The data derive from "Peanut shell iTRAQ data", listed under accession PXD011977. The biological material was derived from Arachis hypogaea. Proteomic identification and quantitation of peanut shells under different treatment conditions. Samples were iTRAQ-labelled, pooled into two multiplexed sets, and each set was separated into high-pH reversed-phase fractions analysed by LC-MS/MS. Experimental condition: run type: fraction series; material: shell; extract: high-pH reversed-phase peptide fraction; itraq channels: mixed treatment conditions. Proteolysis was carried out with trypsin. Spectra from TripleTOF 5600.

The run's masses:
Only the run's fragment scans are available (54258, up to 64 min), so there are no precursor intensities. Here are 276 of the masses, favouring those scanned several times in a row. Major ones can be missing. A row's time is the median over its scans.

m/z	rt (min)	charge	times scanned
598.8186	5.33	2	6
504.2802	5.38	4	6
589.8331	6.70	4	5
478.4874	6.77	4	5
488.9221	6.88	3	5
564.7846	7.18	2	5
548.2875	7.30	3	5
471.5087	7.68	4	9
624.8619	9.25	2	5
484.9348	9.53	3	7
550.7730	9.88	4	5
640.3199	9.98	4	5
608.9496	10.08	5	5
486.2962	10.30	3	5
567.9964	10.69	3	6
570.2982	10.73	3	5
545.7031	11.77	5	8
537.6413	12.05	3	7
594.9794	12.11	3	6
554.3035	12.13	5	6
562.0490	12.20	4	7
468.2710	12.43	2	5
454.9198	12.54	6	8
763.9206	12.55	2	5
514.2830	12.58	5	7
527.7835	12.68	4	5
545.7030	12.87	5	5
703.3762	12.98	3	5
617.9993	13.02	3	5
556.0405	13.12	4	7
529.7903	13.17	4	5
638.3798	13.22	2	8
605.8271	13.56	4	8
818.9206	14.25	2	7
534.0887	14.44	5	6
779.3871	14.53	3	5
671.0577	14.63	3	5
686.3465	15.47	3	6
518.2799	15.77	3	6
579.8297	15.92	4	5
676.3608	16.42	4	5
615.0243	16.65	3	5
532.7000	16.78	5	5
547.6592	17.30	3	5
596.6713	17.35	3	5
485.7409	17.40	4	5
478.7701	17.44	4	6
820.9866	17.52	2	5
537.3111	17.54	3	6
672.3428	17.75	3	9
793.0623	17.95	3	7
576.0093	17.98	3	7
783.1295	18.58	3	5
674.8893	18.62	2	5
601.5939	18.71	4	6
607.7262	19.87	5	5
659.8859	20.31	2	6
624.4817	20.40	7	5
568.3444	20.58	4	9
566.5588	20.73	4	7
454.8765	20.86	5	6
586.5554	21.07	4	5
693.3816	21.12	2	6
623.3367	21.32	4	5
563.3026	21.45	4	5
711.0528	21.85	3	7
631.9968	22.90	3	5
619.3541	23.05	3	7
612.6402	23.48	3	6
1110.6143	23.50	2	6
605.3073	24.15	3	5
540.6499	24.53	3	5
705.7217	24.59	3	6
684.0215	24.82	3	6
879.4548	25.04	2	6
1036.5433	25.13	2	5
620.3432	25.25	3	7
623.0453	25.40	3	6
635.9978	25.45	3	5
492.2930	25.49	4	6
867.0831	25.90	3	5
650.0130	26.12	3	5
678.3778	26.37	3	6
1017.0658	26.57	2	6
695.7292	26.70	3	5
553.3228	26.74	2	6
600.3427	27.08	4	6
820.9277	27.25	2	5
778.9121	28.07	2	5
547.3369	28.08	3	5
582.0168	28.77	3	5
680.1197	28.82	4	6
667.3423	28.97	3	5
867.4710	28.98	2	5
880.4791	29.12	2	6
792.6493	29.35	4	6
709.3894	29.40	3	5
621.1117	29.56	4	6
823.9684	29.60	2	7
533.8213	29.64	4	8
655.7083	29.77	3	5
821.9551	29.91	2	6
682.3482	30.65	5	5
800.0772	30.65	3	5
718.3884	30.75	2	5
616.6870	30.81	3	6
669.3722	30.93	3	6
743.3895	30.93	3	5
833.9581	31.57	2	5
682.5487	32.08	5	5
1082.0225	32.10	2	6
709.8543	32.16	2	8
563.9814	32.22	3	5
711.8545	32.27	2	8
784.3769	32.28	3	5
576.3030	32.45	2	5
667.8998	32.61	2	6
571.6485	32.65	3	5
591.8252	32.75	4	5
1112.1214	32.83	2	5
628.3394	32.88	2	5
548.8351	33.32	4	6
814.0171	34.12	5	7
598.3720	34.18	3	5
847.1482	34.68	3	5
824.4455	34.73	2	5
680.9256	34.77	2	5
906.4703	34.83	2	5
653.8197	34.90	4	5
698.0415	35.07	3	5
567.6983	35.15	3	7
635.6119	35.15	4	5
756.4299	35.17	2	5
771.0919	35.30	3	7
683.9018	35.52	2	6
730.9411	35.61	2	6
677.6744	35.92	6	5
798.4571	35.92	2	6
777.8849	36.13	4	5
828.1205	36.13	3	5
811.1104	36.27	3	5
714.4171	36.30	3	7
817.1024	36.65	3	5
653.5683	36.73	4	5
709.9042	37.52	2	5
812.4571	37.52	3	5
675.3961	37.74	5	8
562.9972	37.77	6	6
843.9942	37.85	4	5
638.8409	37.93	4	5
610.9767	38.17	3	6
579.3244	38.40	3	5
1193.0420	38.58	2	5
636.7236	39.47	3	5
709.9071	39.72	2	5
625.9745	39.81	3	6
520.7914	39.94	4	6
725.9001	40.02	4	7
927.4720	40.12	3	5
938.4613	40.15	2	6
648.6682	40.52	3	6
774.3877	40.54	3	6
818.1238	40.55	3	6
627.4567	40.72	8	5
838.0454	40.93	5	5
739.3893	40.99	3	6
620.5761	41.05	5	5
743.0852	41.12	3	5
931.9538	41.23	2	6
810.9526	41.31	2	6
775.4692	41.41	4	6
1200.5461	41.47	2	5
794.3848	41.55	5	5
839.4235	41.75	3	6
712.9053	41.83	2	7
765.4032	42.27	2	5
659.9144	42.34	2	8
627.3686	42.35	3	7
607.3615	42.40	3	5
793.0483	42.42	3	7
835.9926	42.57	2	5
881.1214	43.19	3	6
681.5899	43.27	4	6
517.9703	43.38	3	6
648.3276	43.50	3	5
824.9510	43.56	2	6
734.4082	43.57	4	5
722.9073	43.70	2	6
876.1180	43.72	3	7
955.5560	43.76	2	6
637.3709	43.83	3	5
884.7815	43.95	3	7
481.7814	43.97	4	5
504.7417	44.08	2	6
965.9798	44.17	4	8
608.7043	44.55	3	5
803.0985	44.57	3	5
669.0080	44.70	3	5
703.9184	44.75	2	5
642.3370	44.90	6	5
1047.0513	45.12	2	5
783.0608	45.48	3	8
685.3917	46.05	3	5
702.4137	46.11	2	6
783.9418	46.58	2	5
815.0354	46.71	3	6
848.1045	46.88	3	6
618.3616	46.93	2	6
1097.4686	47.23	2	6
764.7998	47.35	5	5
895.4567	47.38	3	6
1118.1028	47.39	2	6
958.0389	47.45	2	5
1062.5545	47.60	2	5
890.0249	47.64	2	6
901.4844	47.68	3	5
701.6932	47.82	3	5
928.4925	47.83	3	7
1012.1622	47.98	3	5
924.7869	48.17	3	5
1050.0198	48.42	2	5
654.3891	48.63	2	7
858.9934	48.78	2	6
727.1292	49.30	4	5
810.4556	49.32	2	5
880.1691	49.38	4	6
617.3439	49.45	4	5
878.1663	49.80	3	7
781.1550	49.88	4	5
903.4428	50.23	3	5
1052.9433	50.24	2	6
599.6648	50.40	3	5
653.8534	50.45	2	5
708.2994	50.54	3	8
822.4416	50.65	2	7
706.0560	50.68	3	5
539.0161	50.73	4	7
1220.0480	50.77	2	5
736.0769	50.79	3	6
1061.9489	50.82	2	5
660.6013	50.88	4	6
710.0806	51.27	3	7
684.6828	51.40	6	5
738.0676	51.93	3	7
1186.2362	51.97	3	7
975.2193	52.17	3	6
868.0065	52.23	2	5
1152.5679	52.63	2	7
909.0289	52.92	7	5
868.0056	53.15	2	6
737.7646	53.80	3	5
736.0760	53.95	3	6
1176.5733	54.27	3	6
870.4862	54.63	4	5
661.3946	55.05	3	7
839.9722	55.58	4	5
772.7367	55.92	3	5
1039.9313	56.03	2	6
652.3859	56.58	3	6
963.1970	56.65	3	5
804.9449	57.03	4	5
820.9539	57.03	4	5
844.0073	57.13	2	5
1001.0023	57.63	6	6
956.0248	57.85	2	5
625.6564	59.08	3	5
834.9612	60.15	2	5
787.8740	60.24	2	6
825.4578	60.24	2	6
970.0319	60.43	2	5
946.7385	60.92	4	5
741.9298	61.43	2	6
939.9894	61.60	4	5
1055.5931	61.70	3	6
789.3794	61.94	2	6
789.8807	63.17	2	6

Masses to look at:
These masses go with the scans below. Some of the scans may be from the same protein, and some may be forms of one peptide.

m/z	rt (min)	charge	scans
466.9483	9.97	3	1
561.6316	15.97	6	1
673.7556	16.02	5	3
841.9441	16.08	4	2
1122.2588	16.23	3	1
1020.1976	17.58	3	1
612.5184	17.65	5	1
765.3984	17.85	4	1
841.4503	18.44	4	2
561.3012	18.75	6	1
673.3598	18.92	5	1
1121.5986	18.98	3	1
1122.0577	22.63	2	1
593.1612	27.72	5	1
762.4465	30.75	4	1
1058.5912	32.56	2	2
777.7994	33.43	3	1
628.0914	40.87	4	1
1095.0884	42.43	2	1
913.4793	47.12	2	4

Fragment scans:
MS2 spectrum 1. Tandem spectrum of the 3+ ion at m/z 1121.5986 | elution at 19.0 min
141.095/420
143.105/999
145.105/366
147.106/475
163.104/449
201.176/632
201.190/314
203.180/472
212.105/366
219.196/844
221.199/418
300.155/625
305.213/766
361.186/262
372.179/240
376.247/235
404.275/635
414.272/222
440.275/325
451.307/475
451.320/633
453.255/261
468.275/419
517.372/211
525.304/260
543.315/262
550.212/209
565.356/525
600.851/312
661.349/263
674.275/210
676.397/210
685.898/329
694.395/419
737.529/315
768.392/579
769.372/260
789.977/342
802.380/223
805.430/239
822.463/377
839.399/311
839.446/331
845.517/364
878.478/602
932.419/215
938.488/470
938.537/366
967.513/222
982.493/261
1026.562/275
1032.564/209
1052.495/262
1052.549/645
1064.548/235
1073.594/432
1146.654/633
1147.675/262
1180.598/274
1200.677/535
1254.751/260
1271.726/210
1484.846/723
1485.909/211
Matches:
1. (+304.21)-K(+304.21)YGQDAVNVGDEGGFAPNIQENK(+304.21) 0.98
Source protein: phosphopyruvate hydratase (Ahy_B06g082926, A0A444YP26)
Annotation:
whole tag	305.213
y1	451.320
y5^2	468.275
y6^2	525.304
y2	565.356
b5^2	600.851
y3-18	676.397
b7^2	685.898
y3	694.395
y4-17	805.430
y4	822.463
b11^2	878.478
y6-17	1032.564
b15-18^2	1064.548
y7	1146.654
b5	1200.677
b6	1271.726
b8	1484.846

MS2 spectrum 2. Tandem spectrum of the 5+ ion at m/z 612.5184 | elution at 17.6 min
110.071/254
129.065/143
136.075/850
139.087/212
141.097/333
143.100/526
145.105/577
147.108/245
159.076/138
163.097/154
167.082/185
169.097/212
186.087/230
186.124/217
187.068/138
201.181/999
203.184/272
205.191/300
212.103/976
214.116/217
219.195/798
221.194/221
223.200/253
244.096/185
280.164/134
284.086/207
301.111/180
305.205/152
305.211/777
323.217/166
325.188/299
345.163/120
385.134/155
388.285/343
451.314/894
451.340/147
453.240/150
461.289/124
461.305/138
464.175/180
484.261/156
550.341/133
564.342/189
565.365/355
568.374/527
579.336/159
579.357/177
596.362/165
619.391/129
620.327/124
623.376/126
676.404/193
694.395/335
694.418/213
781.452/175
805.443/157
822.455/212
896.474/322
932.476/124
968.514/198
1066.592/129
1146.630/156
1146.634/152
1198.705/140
Compared with scan 1, the neutral mass is about 304.22 Da lighter. Recurring here: that scan's y1, y2, y3, y4 and y7. Shifted by that mass: scan 1's b5 to 896.474.
Matches:
1. K(+304.21)YGQDAVNVGDEGGFAPNIQENK(+304.21) 0.90
Source protein: phosphopyruvate hydratase (Ahy_B06g082926, A0A444YP26)
Annotation:
imm Y	136.075
internal GQD	301.111
whole tag	305.211
y1	451.314
internal PNIQ	453.240
internal YGQD	464.175
b6^2	484.261
y2	565.365
a2	568.374
b2-17	579.336
b2	596.362
y3-18	676.404
y3	694.395
b4	781.452
y4-17	805.443
y4	822.455
b5	896.474
b7	1066.592
y7	1146.634

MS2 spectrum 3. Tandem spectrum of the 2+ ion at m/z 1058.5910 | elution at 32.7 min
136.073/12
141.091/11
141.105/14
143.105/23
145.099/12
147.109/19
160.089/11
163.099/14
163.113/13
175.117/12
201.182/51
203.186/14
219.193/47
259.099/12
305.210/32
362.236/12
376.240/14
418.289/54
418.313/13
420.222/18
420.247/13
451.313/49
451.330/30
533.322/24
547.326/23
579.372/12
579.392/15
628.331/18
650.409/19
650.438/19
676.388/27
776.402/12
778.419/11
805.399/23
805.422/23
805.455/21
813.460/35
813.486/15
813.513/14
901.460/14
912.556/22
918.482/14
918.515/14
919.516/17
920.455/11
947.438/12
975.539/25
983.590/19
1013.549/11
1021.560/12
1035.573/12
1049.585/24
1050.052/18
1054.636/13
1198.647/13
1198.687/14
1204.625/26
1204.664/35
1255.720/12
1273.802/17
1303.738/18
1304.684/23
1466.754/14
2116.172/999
Matches:
1. (+304.21)-IEEELGSAAVYAGAK(+304.21) 0.99
Source protein: a variant or close relative of phosphopyruvate hydratase (Ahy_B06g082926, A0A444YP26)
Annotation:
imm Y	136.073
b1	418.289
y1	451.313
y3	579.372
y4	650.409
b3	676.388
b4	805.422
y5	813.486
y6	912.556
b5	918.515
b5 M+1	919.516
b6	975.539
y7	983.590
parent-18^2	1049.585
y8	1054.636
y10	1198.687
b9	1204.625
b10	1303.738
b11	1466.754

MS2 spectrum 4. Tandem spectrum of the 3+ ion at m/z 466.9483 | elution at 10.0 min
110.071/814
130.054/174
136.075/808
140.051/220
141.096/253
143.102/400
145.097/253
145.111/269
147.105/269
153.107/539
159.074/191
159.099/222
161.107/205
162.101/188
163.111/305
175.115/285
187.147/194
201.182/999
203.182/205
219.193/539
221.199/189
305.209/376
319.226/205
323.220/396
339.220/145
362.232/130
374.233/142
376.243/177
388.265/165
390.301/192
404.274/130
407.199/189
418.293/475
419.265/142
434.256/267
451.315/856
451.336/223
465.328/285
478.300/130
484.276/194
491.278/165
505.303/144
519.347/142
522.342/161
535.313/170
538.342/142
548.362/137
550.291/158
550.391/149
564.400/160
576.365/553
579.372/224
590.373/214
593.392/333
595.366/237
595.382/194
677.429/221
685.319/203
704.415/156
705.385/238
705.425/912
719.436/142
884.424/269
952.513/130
Matches:
1. (+304.21)-LTGEVGSK(+304.21) 0.95
Source protein: a variant or close relative of phosphopyruvate hydratase (Ahy_B06g082926, A0A444YP26)
Annotation:
whole tag	305.209
a1	390.301
b1	418.293
y1	451.315
y7^2	491.278
b2	519.347
y2	538.342
a3	548.362
b3	576.365
y3	595.366

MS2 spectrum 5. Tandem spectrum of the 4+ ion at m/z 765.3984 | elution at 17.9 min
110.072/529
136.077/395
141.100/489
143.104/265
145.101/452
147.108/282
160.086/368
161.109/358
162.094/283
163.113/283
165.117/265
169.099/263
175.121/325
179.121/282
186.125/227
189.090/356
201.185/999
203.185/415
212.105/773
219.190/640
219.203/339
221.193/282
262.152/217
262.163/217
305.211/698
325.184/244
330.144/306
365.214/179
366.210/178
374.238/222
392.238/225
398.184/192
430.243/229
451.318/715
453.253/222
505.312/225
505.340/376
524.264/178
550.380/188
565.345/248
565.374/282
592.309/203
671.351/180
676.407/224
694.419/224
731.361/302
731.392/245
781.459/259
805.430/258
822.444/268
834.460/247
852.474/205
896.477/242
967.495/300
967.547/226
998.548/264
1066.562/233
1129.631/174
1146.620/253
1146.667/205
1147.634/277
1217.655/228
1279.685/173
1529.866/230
The same neutral mass as scan 2, at another charge and at about the same time. Shared peaks include scan 2's b4, b5, y1 and y7.
Matches:
1. K(+304.21)YGQDAVNVGDEGGFAPNIQENK(+304.21) 0.90
Source protein: phosphopyruvate hydratase (Ahy_B06g082926, A0A444YP26)
Annotation:
imm Y	136.077
whole tag	305.211
y1	451.318
y11-17^2	731.392
b4	781.459
y4-17	805.430
b5	896.477
y7-17	1129.631
y7	1146.620
y8	1217.655
b9	1279.685

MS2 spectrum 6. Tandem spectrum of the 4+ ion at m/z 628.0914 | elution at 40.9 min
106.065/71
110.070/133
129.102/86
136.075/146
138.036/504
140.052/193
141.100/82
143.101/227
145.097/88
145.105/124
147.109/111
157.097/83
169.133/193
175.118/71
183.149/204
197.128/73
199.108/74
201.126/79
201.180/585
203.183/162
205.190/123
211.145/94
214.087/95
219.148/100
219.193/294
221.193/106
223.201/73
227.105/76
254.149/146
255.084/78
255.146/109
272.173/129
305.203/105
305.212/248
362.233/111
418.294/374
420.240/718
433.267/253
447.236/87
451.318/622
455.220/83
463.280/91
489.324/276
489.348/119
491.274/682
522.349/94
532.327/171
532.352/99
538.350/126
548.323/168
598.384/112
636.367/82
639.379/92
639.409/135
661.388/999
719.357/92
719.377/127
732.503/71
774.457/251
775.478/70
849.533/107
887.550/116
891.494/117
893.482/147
Matches:
1. (+304.21)-LAM(+15.99)QEFM(+15.99)ILPVGASSFK(+304.21) 0.90
Source protein: phosphopyruvate hydratase (Ahy_B06g082926, A0A444YP26)
Annotation:
whole tag	305.212
b1	418.294
y1	451.318
y2	598.384
b3	636.367
b5	893.482

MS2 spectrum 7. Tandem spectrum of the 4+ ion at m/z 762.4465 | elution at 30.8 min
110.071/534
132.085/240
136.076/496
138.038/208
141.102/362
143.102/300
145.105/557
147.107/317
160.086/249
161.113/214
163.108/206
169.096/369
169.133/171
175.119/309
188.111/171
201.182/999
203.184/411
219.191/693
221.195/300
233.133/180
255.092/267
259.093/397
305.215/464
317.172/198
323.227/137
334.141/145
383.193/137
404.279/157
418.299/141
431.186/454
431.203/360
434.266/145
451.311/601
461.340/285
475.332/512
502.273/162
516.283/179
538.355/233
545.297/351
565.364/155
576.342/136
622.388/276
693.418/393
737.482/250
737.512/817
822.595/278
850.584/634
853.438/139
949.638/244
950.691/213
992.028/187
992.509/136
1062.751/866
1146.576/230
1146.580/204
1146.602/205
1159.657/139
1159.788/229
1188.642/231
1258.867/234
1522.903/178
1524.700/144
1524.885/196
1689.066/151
Matches:
1. (+304.21)-K(+304.21)LVLPVPAFN(+0.98)VIN(+0.98)GGSHAGNK(+304.21) 0.85
2. (+304.21)-K(+304.21)LVLPVPAFNVIN(+0.98)GGSHAGNK(+304.21) isolated at M+1 0.10
Source protein: phosphopyruvate hydratase (Ahy_B06g082926, A0A444YP26)
Annotation (top candidate):
imm H	110.071
internal AFN(+0.98)	334.141
y1	451.311
b3^2	475.332
y8^2	516.283
y2	565.364
y3	622.388
y4	693.418
b1	737.512
a2	822.595
b2	850.584
b4	1062.751
y9	1146.580
b5	1159.788
b6	1258.867
b10	1689.066

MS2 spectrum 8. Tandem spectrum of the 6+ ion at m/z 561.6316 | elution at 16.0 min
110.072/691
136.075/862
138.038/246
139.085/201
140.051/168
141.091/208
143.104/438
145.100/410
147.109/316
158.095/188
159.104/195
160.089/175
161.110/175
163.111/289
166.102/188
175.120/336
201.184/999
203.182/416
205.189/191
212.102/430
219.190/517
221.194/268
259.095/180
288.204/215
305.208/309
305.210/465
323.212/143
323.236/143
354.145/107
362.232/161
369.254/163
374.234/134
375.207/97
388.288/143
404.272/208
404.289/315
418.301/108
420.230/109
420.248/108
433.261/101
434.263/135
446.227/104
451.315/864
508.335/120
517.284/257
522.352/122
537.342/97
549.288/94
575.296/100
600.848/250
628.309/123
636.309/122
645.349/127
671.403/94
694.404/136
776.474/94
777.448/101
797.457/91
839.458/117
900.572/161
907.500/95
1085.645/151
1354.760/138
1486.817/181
Matches:
1. (+304.21)-K(+304.21)YGQDATNVGDEGGFAPNIQENK(+304.21) 0.90
Source protein: a variant or close relative of phosphopyruvate hydratase (Ahy_B06g082926, A0A444YP26)
Annotation:
imm Y	136.075
whole tag	305.210
b1^2	369.254
y1	451.315
b5^2	600.848
y3	694.404
b2	900.572
b4	1085.645
b7-18	1354.760
b8	1486.817

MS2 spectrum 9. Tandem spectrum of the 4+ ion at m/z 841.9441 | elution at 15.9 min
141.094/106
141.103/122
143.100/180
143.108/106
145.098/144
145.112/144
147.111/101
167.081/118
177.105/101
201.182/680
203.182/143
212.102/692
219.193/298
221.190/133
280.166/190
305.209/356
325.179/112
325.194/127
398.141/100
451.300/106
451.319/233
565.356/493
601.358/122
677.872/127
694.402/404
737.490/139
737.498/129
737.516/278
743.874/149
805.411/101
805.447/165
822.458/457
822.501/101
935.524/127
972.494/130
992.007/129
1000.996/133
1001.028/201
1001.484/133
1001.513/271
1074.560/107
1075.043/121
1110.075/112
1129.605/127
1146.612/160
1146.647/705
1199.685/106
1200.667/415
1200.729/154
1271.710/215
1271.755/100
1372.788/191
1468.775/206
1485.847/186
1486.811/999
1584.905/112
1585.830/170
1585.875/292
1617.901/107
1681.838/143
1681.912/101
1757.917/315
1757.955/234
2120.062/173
The same neutral mass as scan 8, in a different charge state and at about the same time. Recurring here: scan 8's b8, y1 and y3.
Matches:
1. (+304.21)-K(+304.21)YGQDATNVGDEGGFAPNIQENK(+304.21) 0.99
Source protein: a variant or close relative of phosphopyruvate hydratase (Ahy_B06g082926, A0A444YP26)
Annotation:
internal PN	212.102
whole tag	305.209
y1	451.319
y2	565.356
b7-18^2	677.872
y3	694.402
b1	737.516
y4-17	805.447
y4	822.458
b13^2	972.494
b14-18^2	992.007
b14^2	1000.996
b15^2	1074.560
b16^2	1110.075
y7-17	1129.605
y7	1146.647
y8-18	1199.685
b5	1200.667
b6	1271.710
b7	1372.788
b8-18	1468.775
b8	1486.811
b9	1585.875
b11	1757.917

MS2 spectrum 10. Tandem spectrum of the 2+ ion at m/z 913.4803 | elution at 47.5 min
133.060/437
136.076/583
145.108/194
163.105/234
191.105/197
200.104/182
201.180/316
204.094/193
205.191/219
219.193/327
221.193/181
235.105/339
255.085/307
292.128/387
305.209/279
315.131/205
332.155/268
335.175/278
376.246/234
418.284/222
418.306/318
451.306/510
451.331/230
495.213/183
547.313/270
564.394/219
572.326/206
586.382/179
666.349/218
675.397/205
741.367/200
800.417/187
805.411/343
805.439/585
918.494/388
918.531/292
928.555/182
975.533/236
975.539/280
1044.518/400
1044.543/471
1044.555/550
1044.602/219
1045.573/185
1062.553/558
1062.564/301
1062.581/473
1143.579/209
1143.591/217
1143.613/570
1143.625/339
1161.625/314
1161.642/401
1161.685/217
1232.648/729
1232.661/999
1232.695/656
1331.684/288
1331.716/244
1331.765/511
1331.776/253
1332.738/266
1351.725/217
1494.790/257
Matches:
1. (+304.21)-IEEELGSVAVYAGAN 0.99
Source protein: a variant or close relative of phosphopyruvate hydratase (Ahy_B06g082926, A0A444YP26)
Annotation:
y1	133.060
imm Y	136.076
internal AGA	200.104
y2	204.094
internal YAG	292.128
whole tag	305.209
y4-17	315.131
y4	332.155
y5	495.213
b4	805.411
b5	918.494
b6	975.533
b7-18	1044.555
b7	1062.564
b8-18	1143.625
b8	1161.625
b9	1232.661
b10	1331.716
b11	1494.790

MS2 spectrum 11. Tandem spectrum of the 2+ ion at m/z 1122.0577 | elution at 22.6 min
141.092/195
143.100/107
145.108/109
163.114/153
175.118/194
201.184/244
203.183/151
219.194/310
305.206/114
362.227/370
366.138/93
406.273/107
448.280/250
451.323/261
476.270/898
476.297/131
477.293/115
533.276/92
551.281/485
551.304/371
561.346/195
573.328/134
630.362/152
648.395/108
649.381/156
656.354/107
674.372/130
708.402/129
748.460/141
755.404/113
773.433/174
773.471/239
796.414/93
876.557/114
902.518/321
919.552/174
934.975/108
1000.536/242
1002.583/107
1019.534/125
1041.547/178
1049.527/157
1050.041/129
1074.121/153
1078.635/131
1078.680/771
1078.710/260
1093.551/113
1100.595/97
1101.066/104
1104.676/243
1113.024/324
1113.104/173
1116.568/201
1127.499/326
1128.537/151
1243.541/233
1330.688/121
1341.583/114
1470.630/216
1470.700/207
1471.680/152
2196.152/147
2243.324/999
Matches:
1. (+304.21)-GNPTVEVDLTC(+57.02)SDGTFAR 0.90
Source protein: phosphopyruvate hydratase (Ahy_B06g082926, A0A444YP26)
Annotation:
y1	175.118
whole tag	305.206
b1	362.227
a2	448.280
b2	476.270
y5-18	533.276
y5	551.281
b3	573.328
b4-18	656.354
b4	674.372
b5	773.433
parent-18^2	1113.024
b8	1116.568
y10	1127.499
b10	1330.688
y12	1341.583
y13	1470.630

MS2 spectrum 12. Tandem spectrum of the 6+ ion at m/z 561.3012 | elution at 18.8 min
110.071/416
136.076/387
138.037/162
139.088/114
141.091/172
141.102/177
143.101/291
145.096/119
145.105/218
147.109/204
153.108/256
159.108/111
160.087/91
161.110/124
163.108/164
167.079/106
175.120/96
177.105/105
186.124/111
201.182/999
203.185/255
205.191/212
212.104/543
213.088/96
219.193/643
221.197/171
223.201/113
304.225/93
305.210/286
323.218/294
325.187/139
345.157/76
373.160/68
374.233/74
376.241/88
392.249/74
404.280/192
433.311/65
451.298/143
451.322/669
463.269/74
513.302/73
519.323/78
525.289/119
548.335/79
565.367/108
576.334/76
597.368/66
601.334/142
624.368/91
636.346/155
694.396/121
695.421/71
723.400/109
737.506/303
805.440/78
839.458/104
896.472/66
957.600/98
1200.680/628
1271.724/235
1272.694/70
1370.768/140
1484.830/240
The same neutral mass as scan 1, in a different charge state and at about the same time. Recurring here: scan 1's b5, b6, b8, y1, y2 and y3.
Matches:
1. (+304.21)-K(+304.21)YGQDAVNVGDEGGFAPNIQENK(+304.21) 0.90
Source protein: phosphopyruvate hydratase (Ahy_B06g082926, A0A444YP26)
Annotation:
imm Y	136.076
whole tag	305.210
internal PNI	325.187
y1	451.322
y6^2	525.289
y2-17	548.335
y2	565.367
y3	694.396
b1	737.506
y4-17	805.440
b3	957.600
b5	1200.680
b6	1271.724
b7	1370.768
b8	1484.830

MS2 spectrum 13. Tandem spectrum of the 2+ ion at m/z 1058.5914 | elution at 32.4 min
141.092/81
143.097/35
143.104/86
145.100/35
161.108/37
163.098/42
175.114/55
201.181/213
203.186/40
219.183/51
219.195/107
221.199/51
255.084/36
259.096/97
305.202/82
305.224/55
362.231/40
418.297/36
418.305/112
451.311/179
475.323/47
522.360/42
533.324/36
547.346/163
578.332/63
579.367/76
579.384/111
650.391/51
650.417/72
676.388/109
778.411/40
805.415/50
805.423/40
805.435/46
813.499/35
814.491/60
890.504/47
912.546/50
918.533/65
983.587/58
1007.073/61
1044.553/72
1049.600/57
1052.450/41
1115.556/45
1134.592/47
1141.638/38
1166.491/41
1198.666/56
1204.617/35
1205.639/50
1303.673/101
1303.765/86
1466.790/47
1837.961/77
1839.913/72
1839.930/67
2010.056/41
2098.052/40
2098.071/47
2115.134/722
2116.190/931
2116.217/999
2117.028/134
The same precursor as scan 3 and at about the same time. Recurring here: that scan's b4, b9, y1, y3, y4, y6, y7 and y10.
Matches:
1. (+304.21)-IEEELGSAAVYAGAK(+304.21) 0.99
Source protein: a variant or close relative of phosphopyruvate hydratase (Ahy_B06g082926, A0A444YP26)
Annotation:
b1	418.297
y1	451.311
y2	522.360
b2	547.346
y3	579.384
y4	650.417
b3	676.388
b4	805.423
y6	912.546
y7	983.587
b7-18	1044.553
parent-18^2	1049.600
y9	1141.638
y10	1198.666
b9	1204.617
b11	1466.790
parent	2116.190

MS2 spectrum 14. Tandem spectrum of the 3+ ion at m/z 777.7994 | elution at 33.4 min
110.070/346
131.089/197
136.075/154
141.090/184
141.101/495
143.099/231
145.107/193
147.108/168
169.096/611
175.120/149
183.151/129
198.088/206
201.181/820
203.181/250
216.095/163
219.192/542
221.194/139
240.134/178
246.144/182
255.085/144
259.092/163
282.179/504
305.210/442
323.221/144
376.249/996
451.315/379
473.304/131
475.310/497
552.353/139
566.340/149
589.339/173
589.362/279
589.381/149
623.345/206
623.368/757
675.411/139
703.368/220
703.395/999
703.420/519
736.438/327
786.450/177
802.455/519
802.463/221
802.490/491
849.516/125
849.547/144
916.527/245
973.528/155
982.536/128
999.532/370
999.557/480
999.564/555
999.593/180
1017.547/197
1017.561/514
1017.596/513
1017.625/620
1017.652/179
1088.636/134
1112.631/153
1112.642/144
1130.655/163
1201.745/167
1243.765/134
Matches:
1. (+304.21)-AVNNVNTIIAPALIGK(+304.21)D 0.99
Source protein: phosphopyruvate hydratase (Ahy_B06g082926, A0A444YP26)
Annotation:
internal APA	240.134
internal IAP	282.179
whole tag	305.210
b1	376.249
b2	475.310
y2	566.340
b3	589.362
y3	623.368
a4	675.411
b4	703.395
y4	736.438
b5	802.463
y5	849.547
b6	916.527
b7-18	999.557
b7	1017.561
y7	1017.625
b8-18	1112.631
b8	1130.655
y9	1201.745

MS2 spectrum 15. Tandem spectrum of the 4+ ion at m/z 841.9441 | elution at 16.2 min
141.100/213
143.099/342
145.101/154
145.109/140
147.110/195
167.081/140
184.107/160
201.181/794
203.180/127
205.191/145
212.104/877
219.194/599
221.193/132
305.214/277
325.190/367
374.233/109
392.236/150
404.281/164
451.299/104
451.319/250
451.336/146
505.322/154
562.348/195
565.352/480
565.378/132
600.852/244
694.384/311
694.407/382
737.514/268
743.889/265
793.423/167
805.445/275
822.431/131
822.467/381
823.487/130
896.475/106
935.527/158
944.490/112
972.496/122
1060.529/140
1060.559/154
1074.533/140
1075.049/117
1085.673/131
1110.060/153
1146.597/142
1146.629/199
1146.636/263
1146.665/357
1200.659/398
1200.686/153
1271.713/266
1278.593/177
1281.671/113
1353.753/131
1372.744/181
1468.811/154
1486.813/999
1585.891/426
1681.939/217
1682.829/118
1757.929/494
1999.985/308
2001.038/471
Same precursor as scan 9 and at about the same time. The peaks in common include that scan's b11, b13^2, b16^2, y1, y2, y3, y4 and y7.
Matches:
1. (+304.21)-K(+304.21)YGQDATNVGDEGGFAPNIQENK(+304.21) 0.99
Source protein: a variant or close relative of phosphopyruvate hydratase (Ahy_B06g082926, A0A444YP26)
Annotation:
internal PN-28	184.107
internal PN	212.104
whole tag	305.214
internal PNI	325.190
y1	451.319
y2	565.352
b5^2	600.852
y3	694.407
b1	737.514
y4-17	805.445
y4	822.467
b13^2	972.496
b15^2	1074.533
b4	1085.673
b16^2	1110.060
y7	1146.636
y8-17	1200.659
b5	1200.686
b6	1271.713
b7	1372.744
b8-18	1468.811
b8	1486.813
b9	1585.891
b11	1757.929
b14	2001.038

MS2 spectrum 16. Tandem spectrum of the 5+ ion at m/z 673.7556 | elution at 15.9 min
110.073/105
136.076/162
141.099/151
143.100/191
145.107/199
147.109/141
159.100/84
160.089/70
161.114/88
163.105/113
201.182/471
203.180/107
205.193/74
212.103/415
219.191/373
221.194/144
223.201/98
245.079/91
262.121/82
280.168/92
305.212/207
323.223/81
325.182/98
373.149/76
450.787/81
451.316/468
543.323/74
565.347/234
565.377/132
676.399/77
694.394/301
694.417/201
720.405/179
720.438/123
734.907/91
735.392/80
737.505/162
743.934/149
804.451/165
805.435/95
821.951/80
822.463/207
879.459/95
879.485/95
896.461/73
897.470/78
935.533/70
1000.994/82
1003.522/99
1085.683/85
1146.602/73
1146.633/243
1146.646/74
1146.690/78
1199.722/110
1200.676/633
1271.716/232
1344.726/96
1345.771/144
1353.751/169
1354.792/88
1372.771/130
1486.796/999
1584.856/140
The same neutral mass as scan 8, at another charge and at about the same time. The peaks in common include that scan's b8, y1 and y3.
Matches:
1. (+304.21)-K(+304.21)YGQDATNVGDEGGFAPNIQENK(+304.21) 0.99
Source protein: a variant or close relative of phosphopyruvate hydratase (Ahy_B06g082926, A0A444YP26)
Annotation:
imm Y	136.076
internal PN	212.103
whole tag	305.212
internal PNI	325.182
b2^2	450.787
y1	451.316
b4^2	543.323
y2	565.347
y3-18	676.399
y3	694.394
b8-18^2	734.907
b8-17^2	735.392
b1	737.505
y4-18	804.451
y4-17	805.435
b10^2	821.951
y4	822.463
b11^2	879.459
y5	935.533
b14^2	1000.994
y7	1146.646
b5	1200.676
b6	1271.716
b7	1372.771
b8	1486.796

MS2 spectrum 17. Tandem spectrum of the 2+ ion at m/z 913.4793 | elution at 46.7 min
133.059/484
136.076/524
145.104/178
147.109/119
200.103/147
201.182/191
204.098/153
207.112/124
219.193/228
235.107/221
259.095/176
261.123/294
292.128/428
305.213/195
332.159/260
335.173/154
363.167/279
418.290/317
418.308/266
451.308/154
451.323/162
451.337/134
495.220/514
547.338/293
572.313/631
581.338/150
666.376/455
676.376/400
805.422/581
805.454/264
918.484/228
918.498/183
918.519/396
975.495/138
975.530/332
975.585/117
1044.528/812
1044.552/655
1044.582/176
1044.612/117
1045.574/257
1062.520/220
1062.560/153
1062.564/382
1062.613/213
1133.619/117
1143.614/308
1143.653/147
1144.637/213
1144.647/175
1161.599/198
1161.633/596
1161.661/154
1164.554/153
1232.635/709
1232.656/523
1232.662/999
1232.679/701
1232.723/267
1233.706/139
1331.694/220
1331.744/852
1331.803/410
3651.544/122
Same precursor as scan 10. The peaks in common include that scan's b7, b8, b9, b10, y1, y2, y4 and y5.
Matches:
1. (+304.21)-IEEELGSVAVYAGAN 0.99
Source protein: a variant or close relative of phosphopyruvate hydratase (Ahy_B06g082926, A0A444YP26)
Annotation:
y1	133.059
imm Y	136.076
internal AGA	200.103
y2	204.098
internal YA-28	207.112
internal YA	235.107
internal EE	259.095
y3	261.123
internal YAG	292.128
whole tag	305.213
y4	332.159
internal YAGA	363.167
b1	418.290
y5	495.220
b2	547.338
b3	676.376
b4	805.422
b5	918.498
b6	975.530
b7-18	1044.552
b7	1062.564
b8-18	1143.614
b8	1161.633
b9	1232.662
b10	1331.744

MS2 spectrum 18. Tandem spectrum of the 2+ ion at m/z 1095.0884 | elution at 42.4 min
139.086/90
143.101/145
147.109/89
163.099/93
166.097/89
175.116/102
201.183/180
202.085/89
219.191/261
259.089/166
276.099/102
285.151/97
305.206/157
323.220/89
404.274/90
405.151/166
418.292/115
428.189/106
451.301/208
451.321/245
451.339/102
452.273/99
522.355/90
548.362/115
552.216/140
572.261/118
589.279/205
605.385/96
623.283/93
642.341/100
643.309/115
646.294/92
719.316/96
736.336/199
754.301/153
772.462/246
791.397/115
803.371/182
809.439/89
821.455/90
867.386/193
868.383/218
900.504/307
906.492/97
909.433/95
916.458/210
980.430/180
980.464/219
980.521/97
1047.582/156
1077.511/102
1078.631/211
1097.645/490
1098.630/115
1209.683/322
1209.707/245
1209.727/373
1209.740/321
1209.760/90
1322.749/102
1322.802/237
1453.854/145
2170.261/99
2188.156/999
Matches:
1. LAM(+15.99)QEFMILPVGASSFK(+304.21) 0.85
Source protein: phosphopyruvate hydratase (Ahy_B06g082926, A0A444YP26)
Annotation:
y1	451.321
internal M(+15.99)QEF	552.216
b5	589.279
b6-17	719.316
b6	736.336
y4	772.462
b7	867.386
y6	900.504
b8	980.464
y8-18	1078.631
y9	1209.707
y10	1322.802
y11	1453.854

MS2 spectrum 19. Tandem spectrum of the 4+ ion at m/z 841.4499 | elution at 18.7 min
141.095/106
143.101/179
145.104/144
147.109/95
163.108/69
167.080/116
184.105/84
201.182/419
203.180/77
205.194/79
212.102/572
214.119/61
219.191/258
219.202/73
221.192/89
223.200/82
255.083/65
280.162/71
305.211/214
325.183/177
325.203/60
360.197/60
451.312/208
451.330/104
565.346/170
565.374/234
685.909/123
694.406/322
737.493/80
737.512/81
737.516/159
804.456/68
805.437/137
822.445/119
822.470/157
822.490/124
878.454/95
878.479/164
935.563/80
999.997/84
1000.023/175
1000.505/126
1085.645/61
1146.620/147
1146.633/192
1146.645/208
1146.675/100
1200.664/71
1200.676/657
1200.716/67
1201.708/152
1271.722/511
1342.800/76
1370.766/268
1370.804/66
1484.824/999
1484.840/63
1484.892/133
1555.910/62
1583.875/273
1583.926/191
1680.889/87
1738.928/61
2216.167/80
The same neutral mass as scan 1, in a different charge state and at about the same time. The peaks in common include that scan's b6, b7^2, b8, b11^2, y1, y3, y4 and y7.
Matches:
1. (+304.21)-K(+304.21)YGQDAVNVGDEGGFAPNIQENK(+304.21) 0.99
Source protein: phosphopyruvate hydratase (Ahy_B06g082926, A0A444YP26)
Annotation:
internal PN	212.102
internal VN	214.119
whole tag	305.211
y1	451.312
b7^2	685.909
y3	694.406
b1	737.512
y4-18	804.456
y4-17	805.437
y4	822.470
b11^2	878.479
y5	935.563
b14^2	1000.023
b4	1085.645
y7	1146.645
y8-17	1200.664
b5	1200.676
b6	1271.722
a7	1342.800
b7	1370.804
b8	1484.824
a9	1555.910
b9	1583.875
b11-17	1738.928

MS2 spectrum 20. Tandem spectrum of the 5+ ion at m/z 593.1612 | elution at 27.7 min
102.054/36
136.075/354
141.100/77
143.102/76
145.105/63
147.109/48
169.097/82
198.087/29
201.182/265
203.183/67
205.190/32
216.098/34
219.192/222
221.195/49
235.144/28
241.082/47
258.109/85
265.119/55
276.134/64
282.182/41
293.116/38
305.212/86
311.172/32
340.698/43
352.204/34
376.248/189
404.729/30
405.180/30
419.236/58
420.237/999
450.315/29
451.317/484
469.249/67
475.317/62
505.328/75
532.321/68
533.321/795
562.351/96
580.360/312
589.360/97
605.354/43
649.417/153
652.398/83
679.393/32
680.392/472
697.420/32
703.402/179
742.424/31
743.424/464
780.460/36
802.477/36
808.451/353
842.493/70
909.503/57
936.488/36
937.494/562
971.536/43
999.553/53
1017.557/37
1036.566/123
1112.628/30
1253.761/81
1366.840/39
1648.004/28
Relative to scan 14, the neutral mass is about 630.39 Da heavier. Shared peaks include scan 14's b1, b2, b3, b4, b5 and b7. Moved by the same mass: scan 14's y3 to 1253.761 (y6 here), y4 to 1366.840 (y7 here), y7 to 1648.004 (y10 here).
Matches:
1. (+304.21)-AVNNVNTIIAPALIGK(+304.21)DPTK(+304.21) 0.99
Source protein: phosphopyruvate hydratase (Ahy_B06g082926, A0A444YP26)
Annotation:
whole tag	305.212
b1	376.248
y1	451.317
b2	475.317
b3	589.360
y3	649.417
b4	703.402
b5	802.477
b7-18	999.553
b7	1017.557
b8-18	1112.628
y6	1253.761
y7	1366.840
y10	1648.004
Probable co-eluting peptide: (+304.21)-DIFQEVYEK(+304.21) (3+, m/z 593.66): b2 533.321, y2 580.360, b3 680.392, y3 743.424, b4 808.451, y4 842.493, b5 937.494, y5 971.536, b6 1036.566

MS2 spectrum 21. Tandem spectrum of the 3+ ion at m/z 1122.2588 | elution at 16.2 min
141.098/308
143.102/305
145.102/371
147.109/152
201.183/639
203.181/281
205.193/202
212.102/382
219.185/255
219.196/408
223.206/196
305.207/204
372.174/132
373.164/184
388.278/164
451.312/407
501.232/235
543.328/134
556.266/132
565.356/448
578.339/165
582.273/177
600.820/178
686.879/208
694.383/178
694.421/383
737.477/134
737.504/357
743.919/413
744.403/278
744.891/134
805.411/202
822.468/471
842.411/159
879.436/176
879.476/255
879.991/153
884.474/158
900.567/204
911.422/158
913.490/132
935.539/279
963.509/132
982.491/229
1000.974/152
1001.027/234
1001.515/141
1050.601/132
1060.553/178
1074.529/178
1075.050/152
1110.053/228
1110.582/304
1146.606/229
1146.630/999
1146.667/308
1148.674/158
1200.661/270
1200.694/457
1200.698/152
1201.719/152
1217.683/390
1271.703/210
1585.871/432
The same neutral mass as scan 9, at another charge and at about the same time. The peaks in common include that scan's b1, b6, b9, b16^2, y1, y2, y4 and y7.
Matches:
1. (+304.21)-K(+304.21)YGQDATNVGDEGGFAPNIQENK(+304.21) 0.99
Source protein: a variant or close relative of phosphopyruvate hydratase (Ahy_B06g082926, A0A444YP26)
Annotation:
internal PN	212.102
whole tag	305.207
y1	451.312
b4^2	543.328
y2	565.356
y8-17^2	600.820
b7^2	686.879
b1	737.504
b8^2	743.919
y4	822.468
b11^2	879.476
b2	900.567
y5	935.539
b13-18^2	963.509
b14^2	1001.027
b15^2	1074.529
b16^2	1110.053
y7	1146.630
y8-17	1200.661
b5	1200.694
y8	1217.683
b6	1271.703
b9	1585.871

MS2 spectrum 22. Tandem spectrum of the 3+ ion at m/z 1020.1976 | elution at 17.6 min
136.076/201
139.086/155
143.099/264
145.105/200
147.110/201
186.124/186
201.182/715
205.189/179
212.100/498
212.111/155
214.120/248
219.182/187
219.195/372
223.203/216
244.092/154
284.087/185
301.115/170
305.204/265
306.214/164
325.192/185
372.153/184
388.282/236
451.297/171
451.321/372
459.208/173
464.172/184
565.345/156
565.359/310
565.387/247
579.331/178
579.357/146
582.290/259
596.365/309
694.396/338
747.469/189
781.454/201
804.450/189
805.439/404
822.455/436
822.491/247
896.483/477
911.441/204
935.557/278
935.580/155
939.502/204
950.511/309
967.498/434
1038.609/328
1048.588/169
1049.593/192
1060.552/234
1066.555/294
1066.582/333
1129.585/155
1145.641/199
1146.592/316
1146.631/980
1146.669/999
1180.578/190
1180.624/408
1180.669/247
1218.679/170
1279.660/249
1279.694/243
The same neutral mass as scan 5, at another charge and at about the same time. The peaks in common include that scan's b4, b5, b9, y1 and y7.
Matches:
1. K(+304.21)YGQDAVNVGDEGGFAPNIQENK(+304.21) 0.99
Source protein: phosphopyruvate hydratase (Ahy_B06g082926, A0A444YP26)
Annotation:
imm Y	136.076
internal EGG	244.092
internal GQD	301.115
internal QEN	372.153
y1	451.321
y2	565.359
internal PNIQE	582.290
b2	596.365
y3	694.396
b4	781.454
y4-18	804.450
y4-17	805.439
y4	822.455
b5	896.483
y5	935.557
b6	967.498
b7-18	1048.588
y6	1049.593
b7	1066.582
y7	1146.631
b8	1180.624
b9	1279.694

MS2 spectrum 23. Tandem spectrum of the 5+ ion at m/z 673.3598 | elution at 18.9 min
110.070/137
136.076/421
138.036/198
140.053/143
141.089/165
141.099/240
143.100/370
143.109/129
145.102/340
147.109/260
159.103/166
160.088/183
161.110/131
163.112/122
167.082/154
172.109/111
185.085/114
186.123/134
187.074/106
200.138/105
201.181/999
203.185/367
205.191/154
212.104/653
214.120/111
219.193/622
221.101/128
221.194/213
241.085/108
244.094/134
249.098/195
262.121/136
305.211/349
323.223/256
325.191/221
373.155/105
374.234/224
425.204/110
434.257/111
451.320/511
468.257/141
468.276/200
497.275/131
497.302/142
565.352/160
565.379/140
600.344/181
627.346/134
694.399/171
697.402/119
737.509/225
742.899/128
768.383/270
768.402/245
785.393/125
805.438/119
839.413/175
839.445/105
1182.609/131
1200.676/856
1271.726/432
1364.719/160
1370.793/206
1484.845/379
The same neutral mass as scan 12, at another charge and at about the same time. The peaks in common include scan 12's b1, b5, b6, b7, b8, y1 and y3.
Matches:
1. (+304.21)-K(+304.21)YGQDAVNVGDEGGFAPNIQENK(+304.21) 0.90
Source protein: phosphopyruvate hydratase (Ahy_B06g082926, A0A444YP26)
Annotation:
imm Y	136.076
internal EGG	244.094
internal GGF	262.121
whole tag	305.211
y1	451.320
y5^2	468.276
y2	565.352
y8-18^2	600.344
y3	694.399
b1	737.509
y4-17	805.438
b5	1200.676
b6	1271.726
b7	1370.793
b8	1484.845

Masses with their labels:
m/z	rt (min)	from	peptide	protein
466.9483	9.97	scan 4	(+304.21)-LTGEVGSK(+304.21)	a variant or close relative of phosphopyruvate hydratase (A0A444YP26)
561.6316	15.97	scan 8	(+304.21)-K(+304.21)YGQDATNVGDEGGFAPNIQENK(+304.21)	a variant or close relative of phosphopyruvate hydratase (A0A444YP26)
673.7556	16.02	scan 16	(+304.21)-K(+304.21)YGQDATNVGDEGGFAPNIQENK(+304.21)	a variant or close relative of phosphopyruvate hydratase (A0A444YP26)
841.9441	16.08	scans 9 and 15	(+304.21)-K(+304.21)YGQDATNVGDEGGFAPNIQENK(+304.21)	a variant or close relative of phosphopyruvate hydratase (A0A444YP26)
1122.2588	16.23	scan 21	(+304.21)-K(+304.21)YGQDATNVGDEGGFAPNIQENK(+304.21)	a variant or close relative of phosphopyruvate hydratase (A0A444YP26)
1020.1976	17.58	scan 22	K(+304.21)YGQDAVNVGDEGGFAPNIQENK(+304.21)	phosphopyruvate hydratase (A0A444YP26)
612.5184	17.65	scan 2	K(+304.21)YGQDAVNVGDEGGFAPNIQENK(+304.21)	phosphopyruvate hydratase (A0A444YP26)
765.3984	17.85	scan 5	K(+304.21)YGQDAVNVGDEGGFAPNIQENK(+304.21)	phosphopyruvate hydratase (A0A444YP26)
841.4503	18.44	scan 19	(+304.21)-K(+304.21)YGQDAVNVGDEGGFAPNIQENK(+304.21)	phosphopyruvate hydratase (A0A444YP26)
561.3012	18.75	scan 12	(+304.21)-K(+304.21)YGQDAVNVGDEGGFAPNIQENK(+304.21)	phosphopyruvate hydratase (A0A444YP26)
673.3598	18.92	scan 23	(+304.21)-K(+304.21)YGQDAVNVGDEGGFAPNIQENK(+304.21)	phosphopyruvate hydratase (A0A444YP26)
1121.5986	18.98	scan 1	(+304.21)-K(+304.21)YGQDAVNVGDEGGFAPNIQENK(+304.21)	phosphopyruvate hydratase (A0A444YP26)
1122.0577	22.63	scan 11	(+304.21)-GNPTVEVDLTC(+57.02)SDGTFAR	phosphopyruvate hydratase (A0A444YP26)
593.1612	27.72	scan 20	(+304.21)-AVNNVNTIIAPALIGK(+304.21)DPTK(+304.21)	phosphopyruvate hydratase (A0A444YP26)
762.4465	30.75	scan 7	(+304.21)-K(+304.21)LVLPVPAFN(+0.98)VIN(+0.98)GGSHAGNK(+304.21)	phosphopyruvate hydratase (A0A444YP26)
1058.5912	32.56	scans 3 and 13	(+304.21)-IEEELGSAAVYAGAK(+304.21)	a variant or close relative of phosphopyruvate hydratase (A0A444YP26)
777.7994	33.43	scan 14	(+304.21)-AVNNVNTIIAPALIGK(+304.21)D	phosphopyruvate hydratase (A0A444YP26)
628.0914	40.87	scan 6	(+304.21)-LAM(+15.99)QEFM(+15.99)ILPVGASSFK(+304.21)	phosphopyruvate hydratase (A0A444YP26)
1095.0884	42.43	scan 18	LAM(+15.99)QEFMILPVGASSFK(+304.21)	phosphopyruvate hydratase (A0A444YP26)
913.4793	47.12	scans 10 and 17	(+304.21)-IEEELGSVAVYAGAN	a variant or close relative of phosphopyruvate hydratase (A0A444YP26)

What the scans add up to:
- Scans 1, 2, 3, 4, 5, 6, 7, 8, 9, 10, 11, 12, 13, 14, 15, 16, 17, 18, 19, 20, 21, 22 and 23: 10 peptides of phosphopyruvate hydratase (Ahy_B06g082926, A0A444YP26) or of its close relatives.